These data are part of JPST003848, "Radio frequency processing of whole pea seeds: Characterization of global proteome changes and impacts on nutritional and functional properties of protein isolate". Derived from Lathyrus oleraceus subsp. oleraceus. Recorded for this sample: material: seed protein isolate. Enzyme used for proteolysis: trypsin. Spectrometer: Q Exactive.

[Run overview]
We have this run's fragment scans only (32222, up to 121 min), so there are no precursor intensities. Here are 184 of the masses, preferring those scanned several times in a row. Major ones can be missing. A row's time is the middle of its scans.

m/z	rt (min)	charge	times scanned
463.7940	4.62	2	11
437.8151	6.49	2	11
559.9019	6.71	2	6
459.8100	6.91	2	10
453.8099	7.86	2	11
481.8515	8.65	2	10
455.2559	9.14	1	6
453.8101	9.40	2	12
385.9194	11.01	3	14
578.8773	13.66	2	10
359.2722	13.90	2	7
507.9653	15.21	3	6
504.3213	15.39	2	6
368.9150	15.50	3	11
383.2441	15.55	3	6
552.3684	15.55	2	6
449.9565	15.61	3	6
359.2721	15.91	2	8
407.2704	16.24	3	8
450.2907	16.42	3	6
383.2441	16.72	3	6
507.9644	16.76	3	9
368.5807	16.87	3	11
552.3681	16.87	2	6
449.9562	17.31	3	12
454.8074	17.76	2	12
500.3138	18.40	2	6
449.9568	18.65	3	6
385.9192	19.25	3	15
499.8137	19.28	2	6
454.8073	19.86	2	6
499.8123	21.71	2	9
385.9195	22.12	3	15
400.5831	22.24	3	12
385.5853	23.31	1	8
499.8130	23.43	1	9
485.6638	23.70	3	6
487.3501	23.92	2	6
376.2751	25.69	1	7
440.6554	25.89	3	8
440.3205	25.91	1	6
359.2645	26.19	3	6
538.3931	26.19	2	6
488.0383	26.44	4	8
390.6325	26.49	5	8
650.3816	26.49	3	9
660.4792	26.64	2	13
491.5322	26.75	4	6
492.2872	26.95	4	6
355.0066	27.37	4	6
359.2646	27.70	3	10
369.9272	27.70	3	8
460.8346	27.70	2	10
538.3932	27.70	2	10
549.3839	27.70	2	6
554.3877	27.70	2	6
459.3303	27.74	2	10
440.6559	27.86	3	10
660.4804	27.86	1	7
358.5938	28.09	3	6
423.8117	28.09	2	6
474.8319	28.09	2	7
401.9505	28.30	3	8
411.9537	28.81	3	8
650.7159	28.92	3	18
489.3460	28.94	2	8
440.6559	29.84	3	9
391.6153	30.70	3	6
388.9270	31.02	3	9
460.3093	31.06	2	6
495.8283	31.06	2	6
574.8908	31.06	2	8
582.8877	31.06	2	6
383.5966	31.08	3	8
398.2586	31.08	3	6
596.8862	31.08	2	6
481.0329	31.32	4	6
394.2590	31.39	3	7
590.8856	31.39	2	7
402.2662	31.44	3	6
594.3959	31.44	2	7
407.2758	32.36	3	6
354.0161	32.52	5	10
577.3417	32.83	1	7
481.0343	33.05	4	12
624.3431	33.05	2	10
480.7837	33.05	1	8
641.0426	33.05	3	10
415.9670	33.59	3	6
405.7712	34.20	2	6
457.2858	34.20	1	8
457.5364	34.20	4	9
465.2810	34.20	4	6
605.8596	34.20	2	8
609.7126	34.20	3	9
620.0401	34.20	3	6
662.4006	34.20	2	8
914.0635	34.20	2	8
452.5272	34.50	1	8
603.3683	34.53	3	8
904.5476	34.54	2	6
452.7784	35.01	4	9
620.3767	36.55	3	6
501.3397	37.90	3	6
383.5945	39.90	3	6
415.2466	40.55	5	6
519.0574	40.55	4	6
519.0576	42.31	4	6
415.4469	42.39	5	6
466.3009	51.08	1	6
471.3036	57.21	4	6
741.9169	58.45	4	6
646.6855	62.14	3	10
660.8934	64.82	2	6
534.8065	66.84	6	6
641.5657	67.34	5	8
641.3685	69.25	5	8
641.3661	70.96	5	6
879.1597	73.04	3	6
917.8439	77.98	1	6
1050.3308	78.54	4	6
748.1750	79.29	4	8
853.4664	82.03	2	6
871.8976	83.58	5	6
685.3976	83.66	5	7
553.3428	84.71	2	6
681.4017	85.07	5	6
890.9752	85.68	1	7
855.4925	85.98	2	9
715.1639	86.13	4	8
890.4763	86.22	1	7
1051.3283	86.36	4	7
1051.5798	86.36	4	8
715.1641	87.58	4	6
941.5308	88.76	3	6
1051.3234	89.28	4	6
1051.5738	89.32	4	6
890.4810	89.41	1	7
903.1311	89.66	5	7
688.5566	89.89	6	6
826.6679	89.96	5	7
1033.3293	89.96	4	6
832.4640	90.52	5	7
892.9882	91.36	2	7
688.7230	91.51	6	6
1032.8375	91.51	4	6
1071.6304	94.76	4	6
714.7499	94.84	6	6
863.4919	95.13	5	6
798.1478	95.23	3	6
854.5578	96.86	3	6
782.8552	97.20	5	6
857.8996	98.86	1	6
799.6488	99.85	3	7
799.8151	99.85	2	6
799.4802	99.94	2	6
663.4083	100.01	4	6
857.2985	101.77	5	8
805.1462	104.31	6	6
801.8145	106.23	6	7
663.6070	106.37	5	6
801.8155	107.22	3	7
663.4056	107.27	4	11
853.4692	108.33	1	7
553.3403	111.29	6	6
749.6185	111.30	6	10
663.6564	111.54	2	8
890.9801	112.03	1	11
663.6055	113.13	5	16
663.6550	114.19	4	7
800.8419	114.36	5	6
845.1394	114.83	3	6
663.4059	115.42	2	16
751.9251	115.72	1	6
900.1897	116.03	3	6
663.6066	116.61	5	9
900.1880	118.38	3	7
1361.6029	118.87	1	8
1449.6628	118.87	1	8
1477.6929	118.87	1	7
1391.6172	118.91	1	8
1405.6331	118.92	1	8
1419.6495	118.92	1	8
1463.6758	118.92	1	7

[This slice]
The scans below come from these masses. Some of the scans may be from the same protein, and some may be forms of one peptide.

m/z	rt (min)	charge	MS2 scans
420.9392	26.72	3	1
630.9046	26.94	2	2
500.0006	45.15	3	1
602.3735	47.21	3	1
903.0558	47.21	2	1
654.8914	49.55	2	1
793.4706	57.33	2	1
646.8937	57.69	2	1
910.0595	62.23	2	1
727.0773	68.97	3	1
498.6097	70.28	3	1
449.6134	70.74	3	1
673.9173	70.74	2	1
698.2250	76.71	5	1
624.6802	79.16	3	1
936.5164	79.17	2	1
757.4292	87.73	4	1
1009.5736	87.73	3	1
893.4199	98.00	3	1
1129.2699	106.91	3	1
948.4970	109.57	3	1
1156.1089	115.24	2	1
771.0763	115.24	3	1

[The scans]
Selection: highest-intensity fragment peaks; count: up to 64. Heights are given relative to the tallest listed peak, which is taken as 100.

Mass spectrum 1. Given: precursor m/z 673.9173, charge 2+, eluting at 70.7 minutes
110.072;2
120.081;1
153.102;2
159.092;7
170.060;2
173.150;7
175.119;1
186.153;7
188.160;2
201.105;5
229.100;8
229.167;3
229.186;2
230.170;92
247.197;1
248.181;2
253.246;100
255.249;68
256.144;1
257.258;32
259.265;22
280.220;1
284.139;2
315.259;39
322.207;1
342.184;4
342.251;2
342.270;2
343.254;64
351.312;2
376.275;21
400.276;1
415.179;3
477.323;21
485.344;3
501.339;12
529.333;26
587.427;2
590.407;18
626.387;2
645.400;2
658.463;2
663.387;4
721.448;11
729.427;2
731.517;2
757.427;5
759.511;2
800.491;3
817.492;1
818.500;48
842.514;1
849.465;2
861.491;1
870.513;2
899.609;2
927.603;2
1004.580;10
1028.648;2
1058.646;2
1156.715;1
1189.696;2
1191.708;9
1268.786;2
Putative peptide: (+229.16)-LWPMLTK(+229.16) 99%
Source protein: Pre-tRNA nuclear export protein (KIW84_010203, A0A9D5BB72)
Labelled peaks:
- imm(W), 159.092
- internal PM-CO, 201.105
- internal PM, 229.100
- whole tag, 230.170
- internal WP-CO, 256.144
- internal WP, 284.139
- a1, 315.259
- internal PML, 342.184
- b1, 343.254
- y1, 376.275
- internal WPM, 415.179
- y2, 477.323
- a2, 501.339
- b2, 529.333
- y3, 590.407
- b3, 626.387
- y4, 721.448
- a4, 729.427
- b4, 757.427
- y5-H2O, 800.491
- y5, 818.500
- a5, 842.514
- b5, 870.513
- y6, 1004.580

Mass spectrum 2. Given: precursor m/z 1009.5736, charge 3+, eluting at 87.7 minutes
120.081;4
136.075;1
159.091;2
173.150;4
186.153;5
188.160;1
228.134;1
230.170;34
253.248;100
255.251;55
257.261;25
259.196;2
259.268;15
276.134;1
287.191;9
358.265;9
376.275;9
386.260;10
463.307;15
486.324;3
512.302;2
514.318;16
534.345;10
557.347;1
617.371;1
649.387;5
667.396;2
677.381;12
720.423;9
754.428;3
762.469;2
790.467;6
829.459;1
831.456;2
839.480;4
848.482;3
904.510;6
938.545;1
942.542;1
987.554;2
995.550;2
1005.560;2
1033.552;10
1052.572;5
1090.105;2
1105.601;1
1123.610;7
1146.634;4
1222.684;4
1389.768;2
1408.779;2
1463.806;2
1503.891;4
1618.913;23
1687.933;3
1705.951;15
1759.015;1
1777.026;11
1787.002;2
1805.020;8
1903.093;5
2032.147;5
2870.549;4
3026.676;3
Putative peptide: (+229.16)-GVQYLNEIK(+229.16)DSVVAGFQWASK(+229.16) 99%
Source protein: Pre-tRNA nuclear export protein (KIW84_010203, A0A9D5BB72)
Labelled peaks:
- imm(F), 120.081
- imm(Y), 136.075
- imm(W), 159.091
- internal VQ, 228.134
- whole tag, 230.170
- a1, 259.196
- internal FQ, 276.134
- b1, 287.191
- a2, 358.265
- y1, 376.275
- b2, 386.260
- y2, 463.307
- a3, 486.324
- b3, 514.318
- y3, 534.345
- a4, 649.387
- b4, 677.381
- y4, 720.423
- a5, 762.469
- b5, 790.467
- y5-NH3, 831.456
- y5, 848.482
- b6, 904.510
- y6, 995.550
- a7, 1005.560
- b7, 1033.552
- y7, 1052.572
- b16^2, 1090.105
- y8-H2O, 1105.601
- y8, 1123.610
- b8, 1146.634
- y9, 1222.684
- y11, 1408.779
- b9, 1503.891
- b10, 1618.913
- b11-H2O, 1687.933
- b11, 1705.951
- a12, 1777.026
- b12-H2O, 1787.002
- b12, 1805.020
- b15, 2032.147
- precursor, 3026.676

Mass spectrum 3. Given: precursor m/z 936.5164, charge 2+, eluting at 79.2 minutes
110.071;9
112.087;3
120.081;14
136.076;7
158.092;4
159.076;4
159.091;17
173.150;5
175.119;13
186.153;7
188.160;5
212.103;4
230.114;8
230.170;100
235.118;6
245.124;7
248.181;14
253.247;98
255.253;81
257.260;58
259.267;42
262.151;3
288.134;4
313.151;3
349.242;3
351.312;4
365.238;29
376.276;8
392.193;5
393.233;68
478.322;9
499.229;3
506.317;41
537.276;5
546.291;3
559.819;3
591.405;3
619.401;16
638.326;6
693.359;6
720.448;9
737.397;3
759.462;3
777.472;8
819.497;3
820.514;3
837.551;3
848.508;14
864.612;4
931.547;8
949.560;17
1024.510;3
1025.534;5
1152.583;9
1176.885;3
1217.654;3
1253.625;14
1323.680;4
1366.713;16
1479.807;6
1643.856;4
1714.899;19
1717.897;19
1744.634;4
Putative peptide: (+229.16)-YILTGATWVTGAFSR 99%
Source protein: RRM domain-containing protein (KIW84_024009, A0A9D4YEH8)
Labelled peaks:
- imm(R-NH3), 112.087
- imm(F), 120.081
- imm(Y), 136.076
- y1-NH3, 158.092
- imm(W), 159.091
- y1, 175.119
- internal TGA-H2O, 212.103
- internal TGA, 230.114
- whole tag, 230.170
- y2-NH3, 245.124
- y2, 262.151
- a1, 365.238
- y3-NH3, 392.193
- b1, 393.233
- a2, 478.322
- b2, 506.317
- y5, 537.276
- a3, 591.405
- b3, 619.401
- y6, 638.326
- b4, 720.448
- y7, 737.397
- b5-H2O, 759.462
- b5, 777.472
- a6, 820.514
- b6, 848.508
- b7-H2O, 931.547
- b7, 949.560
- y9, 1024.510
- y11, 1152.583
- y12, 1253.625
- y13, 1366.713
- y14, 1479.807

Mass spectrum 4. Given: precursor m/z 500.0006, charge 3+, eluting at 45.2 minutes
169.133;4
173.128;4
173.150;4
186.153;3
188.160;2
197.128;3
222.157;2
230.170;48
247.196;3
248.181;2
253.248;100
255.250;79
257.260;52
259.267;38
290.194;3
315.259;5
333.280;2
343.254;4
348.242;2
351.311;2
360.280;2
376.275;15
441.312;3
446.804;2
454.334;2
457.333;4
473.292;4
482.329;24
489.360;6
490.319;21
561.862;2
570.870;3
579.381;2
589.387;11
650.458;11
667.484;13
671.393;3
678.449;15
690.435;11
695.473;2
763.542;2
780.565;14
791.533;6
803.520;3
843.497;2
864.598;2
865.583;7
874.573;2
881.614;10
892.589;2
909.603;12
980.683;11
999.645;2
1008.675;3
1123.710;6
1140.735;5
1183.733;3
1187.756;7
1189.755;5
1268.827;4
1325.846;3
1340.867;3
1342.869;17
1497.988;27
Putative peptide: (+229.16)-IRPVLTVNK(+229.16) 99%
Source protein: Pre-tRNA nuclear export protein (KIW84_010203, A0A9D5BB72)
Labelled peaks:
- whole tag, 230.170
- b3-NH3^2, 290.194
- a1, 315.259
- b1, 343.254
- b4^2, 348.242
- y1, 376.275
- y2-NH3, 473.292
- b2-NH3, 482.329
- y2, 490.319
- b8^2, 561.862
- b3-NH3, 579.381
- y3, 589.387
- a4, 667.484
- b4-NH3, 678.449
- y4, 690.435
- b4, 695.473
- b5-NH3, 791.533
- y5, 803.520
- a6, 881.614
- b6-NH3, 892.589
- b6, 909.603
- a7, 980.683
- y7, 999.645
- b7, 1008.675
- precursor, 1497.988

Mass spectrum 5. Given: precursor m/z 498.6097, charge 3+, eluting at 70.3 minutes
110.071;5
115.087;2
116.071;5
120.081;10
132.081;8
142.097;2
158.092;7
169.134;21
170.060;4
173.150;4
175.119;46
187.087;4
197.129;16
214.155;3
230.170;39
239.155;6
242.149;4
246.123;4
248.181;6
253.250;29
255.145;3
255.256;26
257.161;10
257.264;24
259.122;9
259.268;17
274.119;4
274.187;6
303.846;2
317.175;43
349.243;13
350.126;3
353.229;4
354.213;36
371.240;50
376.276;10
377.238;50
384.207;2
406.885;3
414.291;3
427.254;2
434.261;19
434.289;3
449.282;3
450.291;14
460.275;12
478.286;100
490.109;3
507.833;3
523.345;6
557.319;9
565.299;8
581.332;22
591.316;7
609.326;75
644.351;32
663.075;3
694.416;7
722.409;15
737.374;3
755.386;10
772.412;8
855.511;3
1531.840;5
Putative peptide: (+229.16)-FTMLQSWPVR 99%
Source protein: V-type proton ATPase catalytic subunit A (KIW84_076861, A0A9D4VYX9)
Labelled peaks:
- imm(F), 120.081
- y1-NH3, 158.092
- internal PV-CO, 169.134
- y1, 175.119
- internal PV, 197.129
- internal LQ-CO, 214.155
- whole tag, 230.170
- internal LQ, 242.149
- internal SW-CO, 246.123
- y2-NH3, 257.161
- internal SW, 274.119
- y2, 274.187
- a1, 349.243
- y3-H2O, 353.229
- y3-NH3, 354.213
- y3, 371.240
- b1, 377.238
- a2, 450.291
- b2-H2O, 460.275
- b2, 478.286
- y4, 557.319
- a3, 581.332
- b3-H2O, 591.316
- b3, 609.326
- y5, 644.351
- a4, 694.416
- b4, 722.409
- y6-NH3, 755.386
- y6, 772.412

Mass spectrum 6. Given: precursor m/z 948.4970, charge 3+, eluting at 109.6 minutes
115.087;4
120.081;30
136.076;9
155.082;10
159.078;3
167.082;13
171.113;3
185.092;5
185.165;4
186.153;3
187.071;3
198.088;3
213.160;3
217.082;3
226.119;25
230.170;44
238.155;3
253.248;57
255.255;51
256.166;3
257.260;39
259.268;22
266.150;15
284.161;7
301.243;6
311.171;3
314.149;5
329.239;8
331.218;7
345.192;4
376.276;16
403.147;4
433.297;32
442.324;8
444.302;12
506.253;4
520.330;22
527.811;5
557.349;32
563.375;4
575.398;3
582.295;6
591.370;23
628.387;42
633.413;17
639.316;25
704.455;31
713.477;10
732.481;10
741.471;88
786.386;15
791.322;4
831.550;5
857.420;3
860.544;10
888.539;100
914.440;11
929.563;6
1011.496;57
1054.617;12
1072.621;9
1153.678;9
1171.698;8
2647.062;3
Putative peptide: [+229.1629]-VLDALFPSVLGGTC[+45.9877]AIPGAFGC[+45.9877]GK[+229.1629] 90%
Source protein: V-type proton ATPase catalytic subunit A (KIW84_076861, A0A9D4VYX9)
Labelled peaks:
- imm(F), 120.081
- internal PG, 155.082
- internal GT, 159.078
- internal PS-H2O, 167.082
- internal LG, 171.113
- internal PS, 185.092
- internal VL-CO, 185.165
- internal DA, 187.071
- internal VL, 213.160
- internal PGA, 226.119
- whole tag, 230.170
- internal PSV-H2O, 266.150
- internal PSV, 284.161
- a1, 301.243
- b1, 329.239
- y1, 376.276
- y2, 433.297
- b2, 442.324
- y8^2, 506.253
- b3, 557.349
- y3, 582.295
- b4, 628.387
- y4, 639.316
- a5, 713.477
- b5, 741.471
- y5, 786.386
- y6, 857.420
- a6, 860.544
- b6, 888.539
- y7, 914.440
- y8, 1011.496
- b8-H2O, 1054.617
- b8, 1072.621
- b9-H2O, 1153.678
- b9, 1171.698

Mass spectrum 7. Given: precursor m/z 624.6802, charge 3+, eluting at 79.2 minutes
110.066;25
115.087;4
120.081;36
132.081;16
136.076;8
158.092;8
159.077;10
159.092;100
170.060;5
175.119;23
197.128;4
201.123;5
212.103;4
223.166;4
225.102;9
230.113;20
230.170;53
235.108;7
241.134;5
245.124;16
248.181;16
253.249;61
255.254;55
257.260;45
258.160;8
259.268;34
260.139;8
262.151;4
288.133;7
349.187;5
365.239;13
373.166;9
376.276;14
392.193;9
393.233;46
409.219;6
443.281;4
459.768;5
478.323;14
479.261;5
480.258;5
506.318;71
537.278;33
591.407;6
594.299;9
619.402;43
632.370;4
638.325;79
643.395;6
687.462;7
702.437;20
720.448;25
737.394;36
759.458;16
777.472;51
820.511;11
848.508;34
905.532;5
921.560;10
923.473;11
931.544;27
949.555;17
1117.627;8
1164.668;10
The same neutral mass as scan 3, in a different charge state and at about the same time. Recurring here: that scan's b5, b6, b7, y1, y2, y5, y6 and y7.
Putative peptide: (+229.16)-YILTGATWVTGAFSR 99%
Source protein: RRM domain-containing protein (KIW84_024009, A0A9D4YEH8)
Labelled peaks:
- imm(F), 120.081
- imm(Y), 136.076
- y1-NH3, 158.092
- internal TG, 159.077
- imm(W), 159.092
- y1, 175.119
- internal VT, 201.123
- internal TGA-H2O, 212.103
- internal TGA, 230.113
- whole tag, 230.170
- internal FS, 235.108
- y2-NH3, 245.124
- y5-H2O^2, 260.139
- y2, 262.151
- internal TW, 288.133
- a1, 365.239
- y3-NH3, 392.193
- b1, 393.233
- y3, 409.219
- a2, 478.323
- y4, 480.258
- b2, 506.318
- y5, 537.278
- a3, 591.407
- b3, 619.402
- y6, 638.325
- b4-H2O, 702.437
- b4, 720.448
- y7, 737.394
- b5-H2O, 759.458
- b5, 777.472
- a6, 820.511
- b6, 848.508
- a7, 921.560
- y8, 923.473
- b7-H2O, 931.544
- b7, 949.555
- b8-H2O, 1117.627

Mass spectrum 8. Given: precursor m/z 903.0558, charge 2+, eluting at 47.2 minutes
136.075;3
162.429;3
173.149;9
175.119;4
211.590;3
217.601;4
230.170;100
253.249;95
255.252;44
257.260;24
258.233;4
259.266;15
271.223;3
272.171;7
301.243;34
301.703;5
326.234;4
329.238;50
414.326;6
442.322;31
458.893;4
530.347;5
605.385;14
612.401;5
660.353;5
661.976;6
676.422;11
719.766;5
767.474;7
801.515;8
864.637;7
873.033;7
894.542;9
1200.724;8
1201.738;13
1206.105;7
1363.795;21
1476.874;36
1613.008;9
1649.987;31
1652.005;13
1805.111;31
Putative peptide: (+229.16)-VIYASQLTAK(+229.16)PR 99%
Source protein: Pre-tRNA nuclear export protein (KIW84_010203, A0A9D5BB72)
Labelled peaks:
- imm(Y), 136.075
- y1, 175.119
- whole tag, 230.170
- y2, 272.171
- a1, 301.243
- b1, 329.238
- a2, 414.326
- b2, 442.322
- internal TAK(+229.16), 530.347
- b3, 605.385
- y3-NH3, 612.401
- b4, 676.422
- b10^2, 767.474
- y5, 801.515
- precursor-NH3^2, 894.542
- y9, 1200.724
- y10, 1363.795
- y11, 1476.874
- precursor, 1805.111

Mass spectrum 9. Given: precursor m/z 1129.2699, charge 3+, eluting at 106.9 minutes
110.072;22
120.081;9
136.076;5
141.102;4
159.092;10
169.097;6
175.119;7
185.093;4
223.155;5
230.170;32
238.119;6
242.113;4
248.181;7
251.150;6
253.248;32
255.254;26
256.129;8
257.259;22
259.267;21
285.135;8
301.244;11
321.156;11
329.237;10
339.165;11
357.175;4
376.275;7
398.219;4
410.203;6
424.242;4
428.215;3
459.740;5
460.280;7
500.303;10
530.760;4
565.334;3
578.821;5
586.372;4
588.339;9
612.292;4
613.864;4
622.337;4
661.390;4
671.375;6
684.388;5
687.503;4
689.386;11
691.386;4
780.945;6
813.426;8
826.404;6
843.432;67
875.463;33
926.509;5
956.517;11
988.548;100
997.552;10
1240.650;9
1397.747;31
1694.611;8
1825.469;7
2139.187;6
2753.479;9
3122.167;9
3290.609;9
Putative peptide: (+229.16)-VMQTWLPASTALLEMMIFHLPSPSTAQR 90%
Source protein: a variant or close relative of Pre-tRNA nuclear export protein (KIW84_010203, A0A9D5BB72)
Labelled peaks:
- imm(H), 110.072
- imm(F), 120.081
- internal PA-CO, 141.102
- imm(W), 159.092
- internal PA, 169.097
- y1, 175.119
- internal PS, 185.093
- internal HL-CO, 223.155
- whole tag, 230.170
- internal PAS-H2O, 238.119
- internal HL, 251.150
- internal PAS, 256.129
- internal FH, 285.135
- a1, 301.244
- b1, 329.237
- internal PAST, 357.175
- internal IFH, 398.219
- internal PASTA, 428.215
- b2, 460.280
- b3, 588.339
- a4, 661.390
- b4-H2O, 671.375
- b4, 689.386
- y8-NH3, 826.404
- y8, 843.432
- b5, 875.463
- y9, 956.517
- b6, 988.548
- y11, 1240.650
- b11-H2O, 1397.747

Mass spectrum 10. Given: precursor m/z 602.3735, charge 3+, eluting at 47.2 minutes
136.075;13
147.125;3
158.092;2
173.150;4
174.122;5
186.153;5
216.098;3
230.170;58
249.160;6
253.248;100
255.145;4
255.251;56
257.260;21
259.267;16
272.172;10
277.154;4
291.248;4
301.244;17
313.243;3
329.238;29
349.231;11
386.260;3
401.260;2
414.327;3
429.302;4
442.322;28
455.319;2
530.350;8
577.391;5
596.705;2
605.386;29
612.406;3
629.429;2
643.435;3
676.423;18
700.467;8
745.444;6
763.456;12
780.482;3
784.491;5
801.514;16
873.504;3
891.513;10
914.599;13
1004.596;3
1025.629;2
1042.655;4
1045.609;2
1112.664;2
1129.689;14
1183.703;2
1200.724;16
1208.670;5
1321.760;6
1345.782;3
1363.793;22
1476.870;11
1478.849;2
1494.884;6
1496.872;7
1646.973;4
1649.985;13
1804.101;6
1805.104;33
Same neutral mass as scan 8, at another charge and at about the same time. The peaks in common include scan 8's b2, b3, b4, y2, y5, y9, y10 and y11.
Putative peptide: (+229.16)-VIYASQLTAK(+229.16)PR 99%
Source protein: Pre-tRNA nuclear export protein (KIW84_010203, A0A9D5BB72)
Labelled peaks:
- imm(Y), 136.075
- y1-NH3, 158.092
- internal SQ, 216.098
- whole tag, 230.170
- internal IY-CO, 249.160
- y2-NH3, 255.145
- y2, 272.172
- internal IY, 277.154
- a1, 301.244
- b1, 329.238
- y5^2, 401.260
- a2, 414.327
- internal AK(+229.16), 429.302
- b2, 442.322
- internal K(+229.16)P, 455.319
- internal TAK(+229.16), 530.350
- a3, 577.391
- b3, 605.386
- y3-NH3, 612.406
- y3, 629.429
- internal LTAK(+229.16), 643.435
- b4, 676.423
- y4, 700.467
- b5-H2O, 745.444
- b5, 763.456
- y5-NH3, 784.491
- y5, 801.514
- b6-H2O, 873.504
- b6, 891.513
- y6, 914.599
- b7, 1004.596
- y7-NH3, 1025.629
- y7, 1042.655
- y8-NH3, 1112.664
- y8, 1129.689
- y9-NH3, 1183.703
- y9, 1200.724
- y10-H2O, 1345.782
- y10, 1363.793
- y11, 1476.870
- precursor, 1805.104

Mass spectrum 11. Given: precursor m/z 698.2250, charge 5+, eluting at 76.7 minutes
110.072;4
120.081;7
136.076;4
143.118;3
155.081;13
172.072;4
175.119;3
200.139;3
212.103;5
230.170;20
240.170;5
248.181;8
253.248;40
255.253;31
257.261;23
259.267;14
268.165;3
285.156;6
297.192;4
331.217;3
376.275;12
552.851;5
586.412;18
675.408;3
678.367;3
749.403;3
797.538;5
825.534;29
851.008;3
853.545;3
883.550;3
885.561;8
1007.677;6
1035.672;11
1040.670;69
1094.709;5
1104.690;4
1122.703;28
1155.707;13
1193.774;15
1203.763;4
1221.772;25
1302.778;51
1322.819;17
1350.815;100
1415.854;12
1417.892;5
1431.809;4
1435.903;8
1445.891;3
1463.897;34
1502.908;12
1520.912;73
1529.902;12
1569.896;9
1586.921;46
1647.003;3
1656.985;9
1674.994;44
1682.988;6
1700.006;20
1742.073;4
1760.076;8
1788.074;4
Putative peptide: (+229.16)-THK(+229.16)PLSVELGPGILGNIFDGIQRPLK(+229.16) 99%
Source protein: V-type proton ATPase catalytic subunit A (KIW84_076861, A0A9D4VYX9)
Labelled peaks:
- imm(H), 110.072
- imm(F), 120.081
- internal GP, 155.081
- internal GN, 172.072
- internal GPG, 212.103
- whole tag, 230.170
- internal LGP, 268.165
- internal LGN, 285.156
- b1, 331.217
- y1, 376.275
- b6-H2O^2, 552.851
- y3, 586.412
- a3, 797.538
- b3, 825.534
- y5-NH3, 853.545
- a5, 1007.677
- b5, 1035.672
- y7, 1040.670
- a6, 1094.709
- b6-H2O, 1104.690
- b6, 1122.703
- y8, 1155.707
- a7, 1193.774
- b7-H2O, 1203.763
- b7, 1221.772
- y9, 1302.778
- a8, 1322.819
- b8, 1350.815
- y10, 1415.854
- a9, 1435.903
- b9-H2O, 1445.891
- b9, 1463.897
- b10-H2O, 1502.908
- b10, 1520.912
- y11, 1529.902
- y12-NH3, 1569.896
- y12, 1586.921
- a12, 1647.003
- b12-H2O, 1656.985
- b12, 1674.994
- y13-NH3, 1682.988
- y13, 1700.006
- a13, 1760.076
- b13, 1788.074

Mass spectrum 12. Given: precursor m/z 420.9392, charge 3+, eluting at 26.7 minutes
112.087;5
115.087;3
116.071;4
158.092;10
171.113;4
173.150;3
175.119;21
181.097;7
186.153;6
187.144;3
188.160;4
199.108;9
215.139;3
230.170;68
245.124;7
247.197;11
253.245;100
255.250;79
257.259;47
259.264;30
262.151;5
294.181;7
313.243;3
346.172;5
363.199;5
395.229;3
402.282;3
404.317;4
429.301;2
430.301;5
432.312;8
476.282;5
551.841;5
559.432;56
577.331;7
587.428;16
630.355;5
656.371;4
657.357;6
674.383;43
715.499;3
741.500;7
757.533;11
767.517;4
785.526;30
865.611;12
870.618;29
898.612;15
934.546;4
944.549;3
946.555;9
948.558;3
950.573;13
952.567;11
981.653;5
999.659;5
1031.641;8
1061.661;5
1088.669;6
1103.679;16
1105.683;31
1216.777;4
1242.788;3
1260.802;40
Putative peptide: (+229.16)-K(+229.16)PTITSR 99%
Source protein: Histone H2B (KIW84_052169, A0A9D4WP72)
Labelled peaks:
- imm(R-NH3), 112.087
- y1-NH3, 158.092
- y1, 175.119
- whole tag, 230.170
- y2-NH3, 245.124
- y2, 262.151
- y3-NH3, 346.172
- y3, 363.199
- y4, 476.282
- a1, 559.432
- y5, 577.331
- b1, 587.428
- y6-H2O, 656.371
- y6-NH3, 657.357
- y6, 674.383
- a3, 757.533
- b3-H2O, 767.517
- b3, 785.526
- a4, 870.618
- b4, 898.612
- b5-H2O, 981.653
- b5, 999.659
- precursor, 1260.802

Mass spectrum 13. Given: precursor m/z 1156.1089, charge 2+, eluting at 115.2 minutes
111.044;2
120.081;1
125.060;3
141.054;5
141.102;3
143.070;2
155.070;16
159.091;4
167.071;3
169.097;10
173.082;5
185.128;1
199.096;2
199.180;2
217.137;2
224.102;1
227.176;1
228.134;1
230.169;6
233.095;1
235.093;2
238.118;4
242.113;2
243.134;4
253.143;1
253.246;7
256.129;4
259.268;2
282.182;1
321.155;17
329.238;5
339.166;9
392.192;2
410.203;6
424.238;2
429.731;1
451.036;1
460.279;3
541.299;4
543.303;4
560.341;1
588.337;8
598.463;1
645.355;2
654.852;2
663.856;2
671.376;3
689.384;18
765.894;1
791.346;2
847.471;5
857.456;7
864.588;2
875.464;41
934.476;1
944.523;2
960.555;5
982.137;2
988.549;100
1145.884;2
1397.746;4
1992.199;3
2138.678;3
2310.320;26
Compared with scan 9, this peptide measures about 1074.58 Da lighter. Shared peaks include scan 9's b1, b2, b3, b4, b5 and b6.
Putative peptide: (+229.16)-VMQTWLPASTALLEMMIF 90%
Source protein: Pre-tRNA nuclear export protein (KIW84_010203, A0A9D5BB72)
Labelled peaks:
- imm(F), 120.081
- internal PA-CO, 141.102
- imm(W), 159.091
- internal PA, 169.097
- internal AL, 185.128
- internal LL-CO, 199.180
- internal LL, 227.176
- whole tag, 230.169
- internal PAS-H2O, 238.118
- internal LE, 243.134
- internal PAS, 256.129
- internal LPA, 282.182
- b1, 329.238
- b2, 460.279
- internal PASTAL, 541.299
- a3, 560.341
- b3, 588.337
- b4-H2O, 671.376
- b4, 689.384
- a5, 847.471
- b5-H2O, 857.456
- b5, 875.464
- a6, 960.555
- b6, 988.549
- b11-H2O, 1397.746

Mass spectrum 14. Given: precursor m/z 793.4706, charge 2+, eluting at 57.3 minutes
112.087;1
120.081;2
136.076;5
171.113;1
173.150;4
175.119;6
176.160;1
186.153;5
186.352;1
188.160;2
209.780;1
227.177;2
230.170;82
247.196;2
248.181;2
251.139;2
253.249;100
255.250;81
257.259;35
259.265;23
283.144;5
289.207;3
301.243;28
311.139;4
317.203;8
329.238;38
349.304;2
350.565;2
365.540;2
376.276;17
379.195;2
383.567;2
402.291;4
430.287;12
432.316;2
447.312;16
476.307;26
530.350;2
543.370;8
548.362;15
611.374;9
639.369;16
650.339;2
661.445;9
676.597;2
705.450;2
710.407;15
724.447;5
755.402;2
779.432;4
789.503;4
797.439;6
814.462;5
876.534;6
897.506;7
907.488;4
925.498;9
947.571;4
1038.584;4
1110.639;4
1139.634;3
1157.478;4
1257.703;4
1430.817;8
Putative peptide: (+229.16)-VFYASQLTAK(+229.16) 99%
Source protein: a variant or close relative of Pre-tRNA nuclear export protein (KIW84_010203, A0A9D5BB72)
Labelled peaks:
- imm(F), 120.081
- imm(Y), 136.076
- whole tag, 230.170
- a1, 301.243
- b1, 329.238
- y1, 376.276
- y2-NH3, 430.287
- y2, 447.312
- b2, 476.307
- y3-H2O, 530.350
- y3, 548.362
- a3, 611.374
- b3, 639.369
- y4, 661.445
- b4, 710.407
- b5-H2O, 779.432
- y5, 789.503
- b5, 797.439
- y6, 876.534
- a6, 897.506
- b6-H2O, 907.488
- b6, 925.498
- y7, 947.571
- b7, 1038.584
- y8, 1110.639
- b8, 1139.634
- y9, 1257.703

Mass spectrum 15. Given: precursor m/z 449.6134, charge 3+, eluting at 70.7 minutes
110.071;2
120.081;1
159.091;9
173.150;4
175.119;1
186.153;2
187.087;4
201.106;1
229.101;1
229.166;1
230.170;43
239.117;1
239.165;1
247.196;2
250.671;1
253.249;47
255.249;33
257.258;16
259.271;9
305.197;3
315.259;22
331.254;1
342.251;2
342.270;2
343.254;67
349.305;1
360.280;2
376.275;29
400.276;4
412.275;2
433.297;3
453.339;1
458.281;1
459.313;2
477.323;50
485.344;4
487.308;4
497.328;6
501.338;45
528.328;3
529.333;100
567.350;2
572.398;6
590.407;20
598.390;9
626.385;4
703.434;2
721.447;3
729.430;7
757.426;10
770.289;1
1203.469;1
Same neutral mass as scan 1, in a different charge state and at about the same time. Shared peaks include scan 1's b1, b2, b3, b4, y1, y2, y3 and y4.
Putative peptide: (+229.16)-LWPMLTK(+229.16) 99%
Source protein: Pre-tRNA nuclear export protein (KIW84_010203, A0A9D5BB72)
Labelled peaks:
- imm(W), 159.091
- internal PM-CO, 201.106
- internal PM, 229.101
- whole tag, 230.170
- y2^2, 239.165
- a1, 315.259
- b1, 343.254
- y1, 376.275
- y2-H2O, 459.313
- y2, 477.323
- a2, 501.338
- b2, 529.333
- y3-H2O, 572.398
- y3, 590.407
- a3, 598.390
- b3, 626.385
- y4-H2O, 703.434
- y4, 721.447
- a4, 729.430
- b4, 757.426

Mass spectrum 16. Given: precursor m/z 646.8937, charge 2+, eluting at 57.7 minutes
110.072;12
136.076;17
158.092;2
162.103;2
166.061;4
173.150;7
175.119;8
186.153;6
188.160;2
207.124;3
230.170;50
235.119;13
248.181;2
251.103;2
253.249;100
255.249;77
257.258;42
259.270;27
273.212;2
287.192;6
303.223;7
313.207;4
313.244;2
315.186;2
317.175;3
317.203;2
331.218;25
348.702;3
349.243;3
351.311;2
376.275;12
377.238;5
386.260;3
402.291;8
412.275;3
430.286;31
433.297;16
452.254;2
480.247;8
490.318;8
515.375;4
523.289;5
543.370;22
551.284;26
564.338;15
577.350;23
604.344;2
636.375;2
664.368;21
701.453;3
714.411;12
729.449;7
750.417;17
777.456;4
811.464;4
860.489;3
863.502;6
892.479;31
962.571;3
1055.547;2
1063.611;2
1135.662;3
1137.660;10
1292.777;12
Putative peptide: (+229.16)-TVIWMGK(+229.16) 99%
Source protein: Pre-tRNA nuclear export protein (KIW84_010203, A0A9D5BB72)
Labelled peaks:
- whole tag, 230.170
- a1, 303.223
- b1, 331.218
- y1, 376.275
- a2, 402.291
- b2-H2O, 412.275
- b2, 430.286
- y2, 433.297
- a3, 515.375
- b3, 543.370
- y3, 564.338
- a4, 701.453
- b4, 729.449
- y4, 750.417
- b5, 860.489
- y5, 863.502
- y6, 962.571
- precursor, 1292.777

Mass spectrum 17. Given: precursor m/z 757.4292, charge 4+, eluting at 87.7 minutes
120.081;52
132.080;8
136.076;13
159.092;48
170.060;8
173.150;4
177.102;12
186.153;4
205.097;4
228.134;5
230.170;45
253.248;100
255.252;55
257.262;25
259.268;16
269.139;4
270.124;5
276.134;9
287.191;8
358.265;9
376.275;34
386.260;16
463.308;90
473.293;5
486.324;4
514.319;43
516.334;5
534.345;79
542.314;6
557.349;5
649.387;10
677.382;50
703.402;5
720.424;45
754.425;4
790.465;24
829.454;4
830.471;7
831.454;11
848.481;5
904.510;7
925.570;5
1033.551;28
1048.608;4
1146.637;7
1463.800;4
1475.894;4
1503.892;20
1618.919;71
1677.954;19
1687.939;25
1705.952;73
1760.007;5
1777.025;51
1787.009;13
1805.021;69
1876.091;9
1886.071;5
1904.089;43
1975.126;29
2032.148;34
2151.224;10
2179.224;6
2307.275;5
Same neutral mass as scan 2, in a different charge state and at about the same time. Recurring here: scan 2's b11, b12, b15, y1, y2, y3, y4 and y5.
Putative peptide: (+229.16)-GVQYLNEIK(+229.16)DSVVAGFQWASK(+229.16) 99%
Source protein: Pre-tRNA nuclear export protein (KIW84_010203, A0A9D5BB72)
Labelled peaks:
- imm(F), 120.081
- imm(Y), 136.076
- imm(W), 159.092
- internal GF-CO, 177.102
- internal GF, 205.097
- internal VQ, 228.134
- whole tag, 230.170
- internal FQ, 276.134
- b1, 287.191
- a2, 358.265
- y1, 376.275
- b2, 386.260
- y2, 463.308
- internal K(+229.16)D, 473.293
- a3, 486.324
- b3, 514.319
- y3-H2O, 516.334
- y3, 534.345
- a4, 649.387
- b4, 677.382
- y4-NH3, 703.402
- y4, 720.424
- b5, 790.465
- y5-H2O, 830.471
- y5-NH3, 831.454
- y5, 848.481
- b6, 904.510
- b7, 1033.551
- b8, 1146.637
- a9, 1475.894
- b9, 1503.892
- b10, 1618.919
- a11, 1677.954
- b11-H2O, 1687.939
- b11, 1705.952
- a12, 1777.025
- b12-H2O, 1787.009
- b12, 1805.021
- a13, 1876.091
- b13-H2O, 1886.071
- b13, 1904.089
- b14, 1975.126
- b15, 2032.148
- a16, 2151.224
- b16, 2179.224
- b17, 2307.275

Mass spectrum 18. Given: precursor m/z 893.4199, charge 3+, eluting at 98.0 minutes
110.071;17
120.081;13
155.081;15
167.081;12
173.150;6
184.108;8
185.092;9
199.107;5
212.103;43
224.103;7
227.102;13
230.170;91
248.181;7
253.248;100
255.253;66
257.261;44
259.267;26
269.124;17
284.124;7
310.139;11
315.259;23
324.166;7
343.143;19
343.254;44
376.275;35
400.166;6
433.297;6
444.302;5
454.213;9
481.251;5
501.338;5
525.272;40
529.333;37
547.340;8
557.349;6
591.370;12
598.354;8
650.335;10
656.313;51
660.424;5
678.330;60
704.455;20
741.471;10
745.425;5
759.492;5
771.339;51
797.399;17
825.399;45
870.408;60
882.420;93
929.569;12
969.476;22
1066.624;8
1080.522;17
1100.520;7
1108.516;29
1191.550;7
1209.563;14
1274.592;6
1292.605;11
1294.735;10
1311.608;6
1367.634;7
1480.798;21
Putative peptide: [+229.1629]-IWC[+45.9877]FGPETTGPNMVVDMC[+45.9877]K[+229.1629] 90%
Source protein: Pre-tRNA nuclear export protein (KIW84_010203, A0A9D5BB72)
Labelled peaks:
- imm(F), 120.081
- internal GP, 155.081
- internal PN-CO, 184.108
- internal PE-CO, 199.107
- internal PN, 212.103
- internal PE, 227.102
- whole tag, 230.170
- internal GPN, 269.124
- internal GPE, 284.124
- a1, 315.259
- internal PNM, 343.143
- b1, 343.254
- y1, 376.275
- internal GPNM, 400.166
- a2, 501.338
- y2, 525.272
- b2, 529.333
- a3, 650.335
- y3, 656.313
- b3, 678.330
- y4, 771.339
- a4, 797.399
- b4, 825.399
- y5, 870.408
- b5, 882.420
- y6, 969.476
- a7, 1080.522
- y7, 1100.520
- b7, 1108.516
- b8-H2O, 1191.550
- b8, 1209.563
- b9-H2O, 1292.605
- y9, 1311.608
- b10, 1367.634

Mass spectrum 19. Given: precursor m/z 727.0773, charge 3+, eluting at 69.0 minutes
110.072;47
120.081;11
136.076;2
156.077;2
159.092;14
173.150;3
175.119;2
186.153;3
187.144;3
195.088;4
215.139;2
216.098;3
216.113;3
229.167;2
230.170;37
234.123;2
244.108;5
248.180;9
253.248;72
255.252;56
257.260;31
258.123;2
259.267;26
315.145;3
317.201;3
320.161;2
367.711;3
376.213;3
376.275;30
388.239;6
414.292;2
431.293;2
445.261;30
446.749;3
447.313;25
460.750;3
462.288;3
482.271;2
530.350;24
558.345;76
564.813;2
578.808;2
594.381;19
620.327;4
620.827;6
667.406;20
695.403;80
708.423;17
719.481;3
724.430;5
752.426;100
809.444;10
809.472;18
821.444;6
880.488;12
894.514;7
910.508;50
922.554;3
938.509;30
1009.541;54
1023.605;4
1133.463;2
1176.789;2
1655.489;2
Putative peptide: (+229.16)-SAGLHGWAFTLTNFAK(+229.16) 99%
Source protein: Pre-tRNA nuclear export protein (KIW84_010203, A0A9D5BB72)
Labelled peaks:
- imm(H), 110.072
- imm(F), 120.081
- imm(W), 159.092
- internal TL-CO, 187.144
- internal HG, 195.088
- internal TL, 215.139
- internal TN, 216.098
- internal GW-CO, 216.113
- whole tag, 230.170
- internal GW, 244.108
- internal WA, 258.123
- internal GWA, 315.145
- b1, 317.201
- internal AFT, 320.161
- b6-H2O^2, 367.711
- y1, 376.275
- b2, 388.239
- b3, 445.261
- y2, 447.313
- b7-H2O^2, 460.750
- a4, 530.350
- b4, 558.345
- b9^2, 578.808
- y3, 594.381
- b10-H2O^2, 620.327
- a5, 667.406
- b5, 695.403
- y4, 708.423
- a6, 724.430
- b6, 752.426
- y5, 809.472
- a7, 910.508
- y6, 922.554
- b7, 938.509
- b8, 1009.541
- y7, 1023.605

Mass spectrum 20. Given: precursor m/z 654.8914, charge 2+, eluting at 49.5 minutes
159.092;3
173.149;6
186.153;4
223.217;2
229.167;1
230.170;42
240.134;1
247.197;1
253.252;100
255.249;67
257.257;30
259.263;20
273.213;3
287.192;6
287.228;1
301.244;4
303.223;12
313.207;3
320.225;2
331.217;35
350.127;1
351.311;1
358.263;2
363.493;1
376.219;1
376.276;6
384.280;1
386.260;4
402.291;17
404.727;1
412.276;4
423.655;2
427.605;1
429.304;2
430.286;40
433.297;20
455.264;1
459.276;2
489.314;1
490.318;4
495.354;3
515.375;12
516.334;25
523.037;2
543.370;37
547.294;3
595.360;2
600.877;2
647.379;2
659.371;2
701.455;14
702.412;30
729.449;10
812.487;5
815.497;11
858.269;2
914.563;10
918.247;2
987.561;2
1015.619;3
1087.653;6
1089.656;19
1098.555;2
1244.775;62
Against scan 16, this peptide measures about 16.00 Da heavier. The peaks in common include that scan's b1, b2, b3, b4, y1 and y2.
Putative peptide: (+229.16)-TVIWM(+15.99)GK(+229.16) 98%
Source protein: Pre-tRNA nuclear export protein (KIW84_010203, A0A9D5BB72)
Labelled peaks:
- imm(W), 159.092
- whole tag, 230.170
- a1, 303.223
- b1, 331.217
- y1-H2O, 358.263
- y1, 376.276
- a2, 402.291
- b2-H2O, 412.276
- b2, 430.286
- y2, 433.297
- a3, 515.375
- y3-CH4SO, 516.334
- b3, 543.370
- a4, 701.455
- y4-CH4SO, 702.412
- b4, 729.449
- b5-CH4SO, 812.487
- y5-CH4SO, 815.497
- y6-CH4SO, 914.563

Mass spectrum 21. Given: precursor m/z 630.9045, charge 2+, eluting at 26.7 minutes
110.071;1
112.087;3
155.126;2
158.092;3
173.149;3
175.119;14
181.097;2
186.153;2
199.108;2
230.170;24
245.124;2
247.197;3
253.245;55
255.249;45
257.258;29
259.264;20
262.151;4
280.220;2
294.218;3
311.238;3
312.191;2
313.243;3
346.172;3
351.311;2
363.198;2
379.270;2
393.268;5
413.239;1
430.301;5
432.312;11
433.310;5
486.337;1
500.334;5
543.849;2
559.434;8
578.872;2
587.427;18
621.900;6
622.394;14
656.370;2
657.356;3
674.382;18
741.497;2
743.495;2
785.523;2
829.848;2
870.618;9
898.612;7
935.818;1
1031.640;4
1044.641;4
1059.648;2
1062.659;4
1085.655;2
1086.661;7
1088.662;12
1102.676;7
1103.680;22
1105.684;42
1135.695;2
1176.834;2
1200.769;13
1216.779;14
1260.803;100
The same neutral mass as scan 12, in a different charge state and at about the same time. Shared peaks include that scan's b1, b3, b4, y1, y2, y3 and y6.
Putative peptide: (+229.16)-K(+229.16)PTITSR 99%
Source protein: Histone H2B (KIW84_052169, A0A9D4WP72)
Labelled peaks:
- imm(R-NH3), 112.087
- y1-NH3, 158.092
- y1, 175.119
- whole tag, 230.170
- y2-NH3, 245.124
- y2, 262.151
- y3-NH3, 346.172
- y3, 363.198
- b5^2, 500.334
- b6^2, 543.849
- a1, 559.434
- b1, 587.427
- precursor-H2O^2, 621.900
- precursor-NH3^2, 622.394
- y6-H2O, 656.370
- y6-NH3, 657.356
- y6, 674.382
- b3, 785.523
- a4, 870.618
- b4, 898.612
- precursor, 1260.803

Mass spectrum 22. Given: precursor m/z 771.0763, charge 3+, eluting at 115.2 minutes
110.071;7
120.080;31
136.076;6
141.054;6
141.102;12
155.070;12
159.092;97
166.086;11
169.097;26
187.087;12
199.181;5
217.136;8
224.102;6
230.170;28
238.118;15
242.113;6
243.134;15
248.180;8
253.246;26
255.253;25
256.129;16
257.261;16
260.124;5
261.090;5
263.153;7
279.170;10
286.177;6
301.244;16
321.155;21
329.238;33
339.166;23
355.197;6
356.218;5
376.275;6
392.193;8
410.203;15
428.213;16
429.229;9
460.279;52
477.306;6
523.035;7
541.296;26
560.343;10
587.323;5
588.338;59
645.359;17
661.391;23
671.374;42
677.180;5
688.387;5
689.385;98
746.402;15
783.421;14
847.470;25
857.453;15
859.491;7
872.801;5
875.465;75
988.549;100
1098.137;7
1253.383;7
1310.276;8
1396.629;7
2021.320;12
The same neutral mass as scan 13, at another charge and at about the same time. Shared peaks include scan 13's b1, b2, b3, b4, b5 and b6.
Putative peptide: (+229.16)-VMQTWLPASTALLEMMIF 99%
Source protein: Pre-tRNA nuclear export protein (KIW84_010203, A0A9D5BB72)
Labelled peaks:
- imm(F), 120.080
- internal PA-CO, 141.102
- imm(W), 159.092
- y1, 166.086
- internal PA, 169.097
- whole tag, 230.170
- internal PAS-H2O, 238.118
- internal AST-H2O, 242.113
- internal LE, 243.134
- internal PAS, 256.129
- internal AST, 260.124
- internal EM, 261.090
- y2, 279.170
- internal TAL, 286.177
- a1, 301.244
- b1, 329.238
- internal LLE, 356.218
- internal PASTA, 428.213
- b2, 460.279
- internal PASTAL, 541.296
- a3, 560.343
- b3, 588.338
- a4, 661.391
- b4-H2O, 671.374
- b4, 689.385
- a5, 847.470
- b5-H2O, 857.453
- b5, 875.465
- b6, 988.549

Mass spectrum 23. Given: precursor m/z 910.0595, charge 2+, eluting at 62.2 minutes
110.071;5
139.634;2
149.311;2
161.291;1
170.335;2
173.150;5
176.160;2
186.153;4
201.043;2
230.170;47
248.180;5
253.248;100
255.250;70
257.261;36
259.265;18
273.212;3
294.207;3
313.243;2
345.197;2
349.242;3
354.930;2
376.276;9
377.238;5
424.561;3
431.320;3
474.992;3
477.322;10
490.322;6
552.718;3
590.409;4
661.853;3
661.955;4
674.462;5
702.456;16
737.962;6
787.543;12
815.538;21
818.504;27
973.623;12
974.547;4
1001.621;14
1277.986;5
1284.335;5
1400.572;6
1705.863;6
Against scan 1, this peptide measures about 472.28 Da heavier. The peaks in common include that scan's y1, y2, y3 and y5. Shifted by that mass: that scan's b1 to 815.538 (b3 here), b2 to 1001.621 (b4 here).
Putative peptide: (+229.16)-DK(+229.16)LWPMLTK(+229.16) 99%
Source protein: Pre-tRNA nuclear export protein (KIW84_010203, A0A9D5BB72)
Labelled peaks:
- whole tag, 230.170
- b1, 345.197
- y1, 376.276
- y2, 477.322
- y3, 590.409
- a2, 674.462
- b2, 702.456
- y8^2, 737.962
- a3, 787.543
- b3, 815.538
- y5, 818.504
- a4, 973.623
- b4, 1001.621

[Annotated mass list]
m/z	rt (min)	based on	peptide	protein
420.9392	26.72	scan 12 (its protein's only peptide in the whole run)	(+229.16)-K(+229.16)PTITSR	Histone H2B (A0A9D4WP72) (rests on one peptide)
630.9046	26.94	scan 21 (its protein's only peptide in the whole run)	(+229.16)-K(+229.16)PTITSR	Histone H2B (A0A9D4WP72) (rests on one peptide)
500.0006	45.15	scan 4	(+229.16)-IRPVLTVNK(+229.16)	Pre-tRNA nuclear export protein (A0A9D5BB72)
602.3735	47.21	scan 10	(+229.16)-VIYASQLTAK(+229.16)PR	Pre-tRNA nuclear export protein (A0A9D5BB72)
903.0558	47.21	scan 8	(+229.16)-VIYASQLTAK(+229.16)PR	Pre-tRNA nuclear export protein (A0A9D5BB72)
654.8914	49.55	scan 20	(+229.16)-TVIWM(+15.99)GK(+229.16)	Pre-tRNA nuclear export protein (A0A9D5BB72)
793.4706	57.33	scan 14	(+229.16)-VFYASQLTAK(+229.16)	a variant or close relative of Pre-tRNA nuclear export protein (A0A9D5BB72)
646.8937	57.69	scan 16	(+229.16)-TVIWMGK(+229.16)	Pre-tRNA nuclear export protein (A0A9D5BB72)
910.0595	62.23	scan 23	(+229.16)-DK(+229.16)LWPMLTK(+229.16)	Pre-tRNA nuclear export protein (A0A9D5BB72)
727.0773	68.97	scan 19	(+229.16)-SAGLHGWAFTLTNFAK(+229.16)	Pre-tRNA nuclear export protein (A0A9D5BB72)
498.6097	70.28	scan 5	(+229.16)-FTMLQSWPVR	V-type proton ATPase catalytic subunit A (A0A9D4VYX9)
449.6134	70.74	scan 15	(+229.16)-LWPMLTK(+229.16)	Pre-tRNA nuclear export protein (A0A9D5BB72)
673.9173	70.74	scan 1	(+229.16)-LWPMLTK(+229.16)	Pre-tRNA nuclear export protein (A0A9D5BB72)
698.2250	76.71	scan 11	(+229.16)-THK(+229.16)PLSVELGPGILGNIFDGIQRPLK(+229.16)	V-type proton ATPase catalytic subunit A (A0A9D4VYX9)
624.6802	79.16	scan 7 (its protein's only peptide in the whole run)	(+229.16)-YILTGATWVTGAFSR	RRM domain-containing protein (A0A9D4YEH8) (rests on one peptide)
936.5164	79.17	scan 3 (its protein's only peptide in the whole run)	(+229.16)-YILTGATWVTGAFSR	RRM domain-containing protein (A0A9D4YEH8) (rests on one peptide)
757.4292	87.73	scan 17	(+229.16)-GVQYLNEIK(+229.16)DSVVAGFQWASK(+229.16)	Pre-tRNA nuclear export protein (A0A9D5BB72)
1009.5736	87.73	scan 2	(+229.16)-GVQYLNEIK(+229.16)DSVVAGFQWASK(+229.16)	Pre-tRNA nuclear export protein (A0A9D5BB72)
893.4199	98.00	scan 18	[+229.1629]-IWC[+45.9877]FGPETTGPNMVVDMC[+45.9877]K[+229.1629]	Pre-tRNA nuclear export protein (A0A9D5BB72)
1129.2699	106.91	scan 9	(+229.16)-VMQTWLPASTALLEMMIFHLPSPSTAQR	a variant or close relative of Pre-tRNA nuclear export protein (A0A9D5BB72)
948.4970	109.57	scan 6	[+229.1629]-VLDALFPSVLGGTC[+45.9877]AIPGAFGC[+45.9877]GK[+229.1629]	V-type proton ATPase catalytic subunit A (A0A9D4VYX9)
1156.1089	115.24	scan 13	(+229.16)-VMQTWLPASTALLEMMIF	Pre-tRNA nuclear export protein (A0A9D5BB72)
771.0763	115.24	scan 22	(+229.16)-VMQTWLPASTALLEMMIF	Pre-tRNA nuclear export protein (A0A9D5BB72)

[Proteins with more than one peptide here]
- Scans 1, 2, 4, 8, 9, 10, 13, 14, 15, 16, 17, 18, 19, 20, 22 and 23: 11 peptides of Pre-tRNA nuclear export protein (KIW84_010203, A0A9D5BB72) or of its close relatives.
- Scans 5, 6 and 11: 3 peptides of V-type proton ATPase catalytic subunit A (KIW84_076861, A0A9D4VYX9). These scans cover residues 85-110, 205-214 and 235-258 of its 623 residues.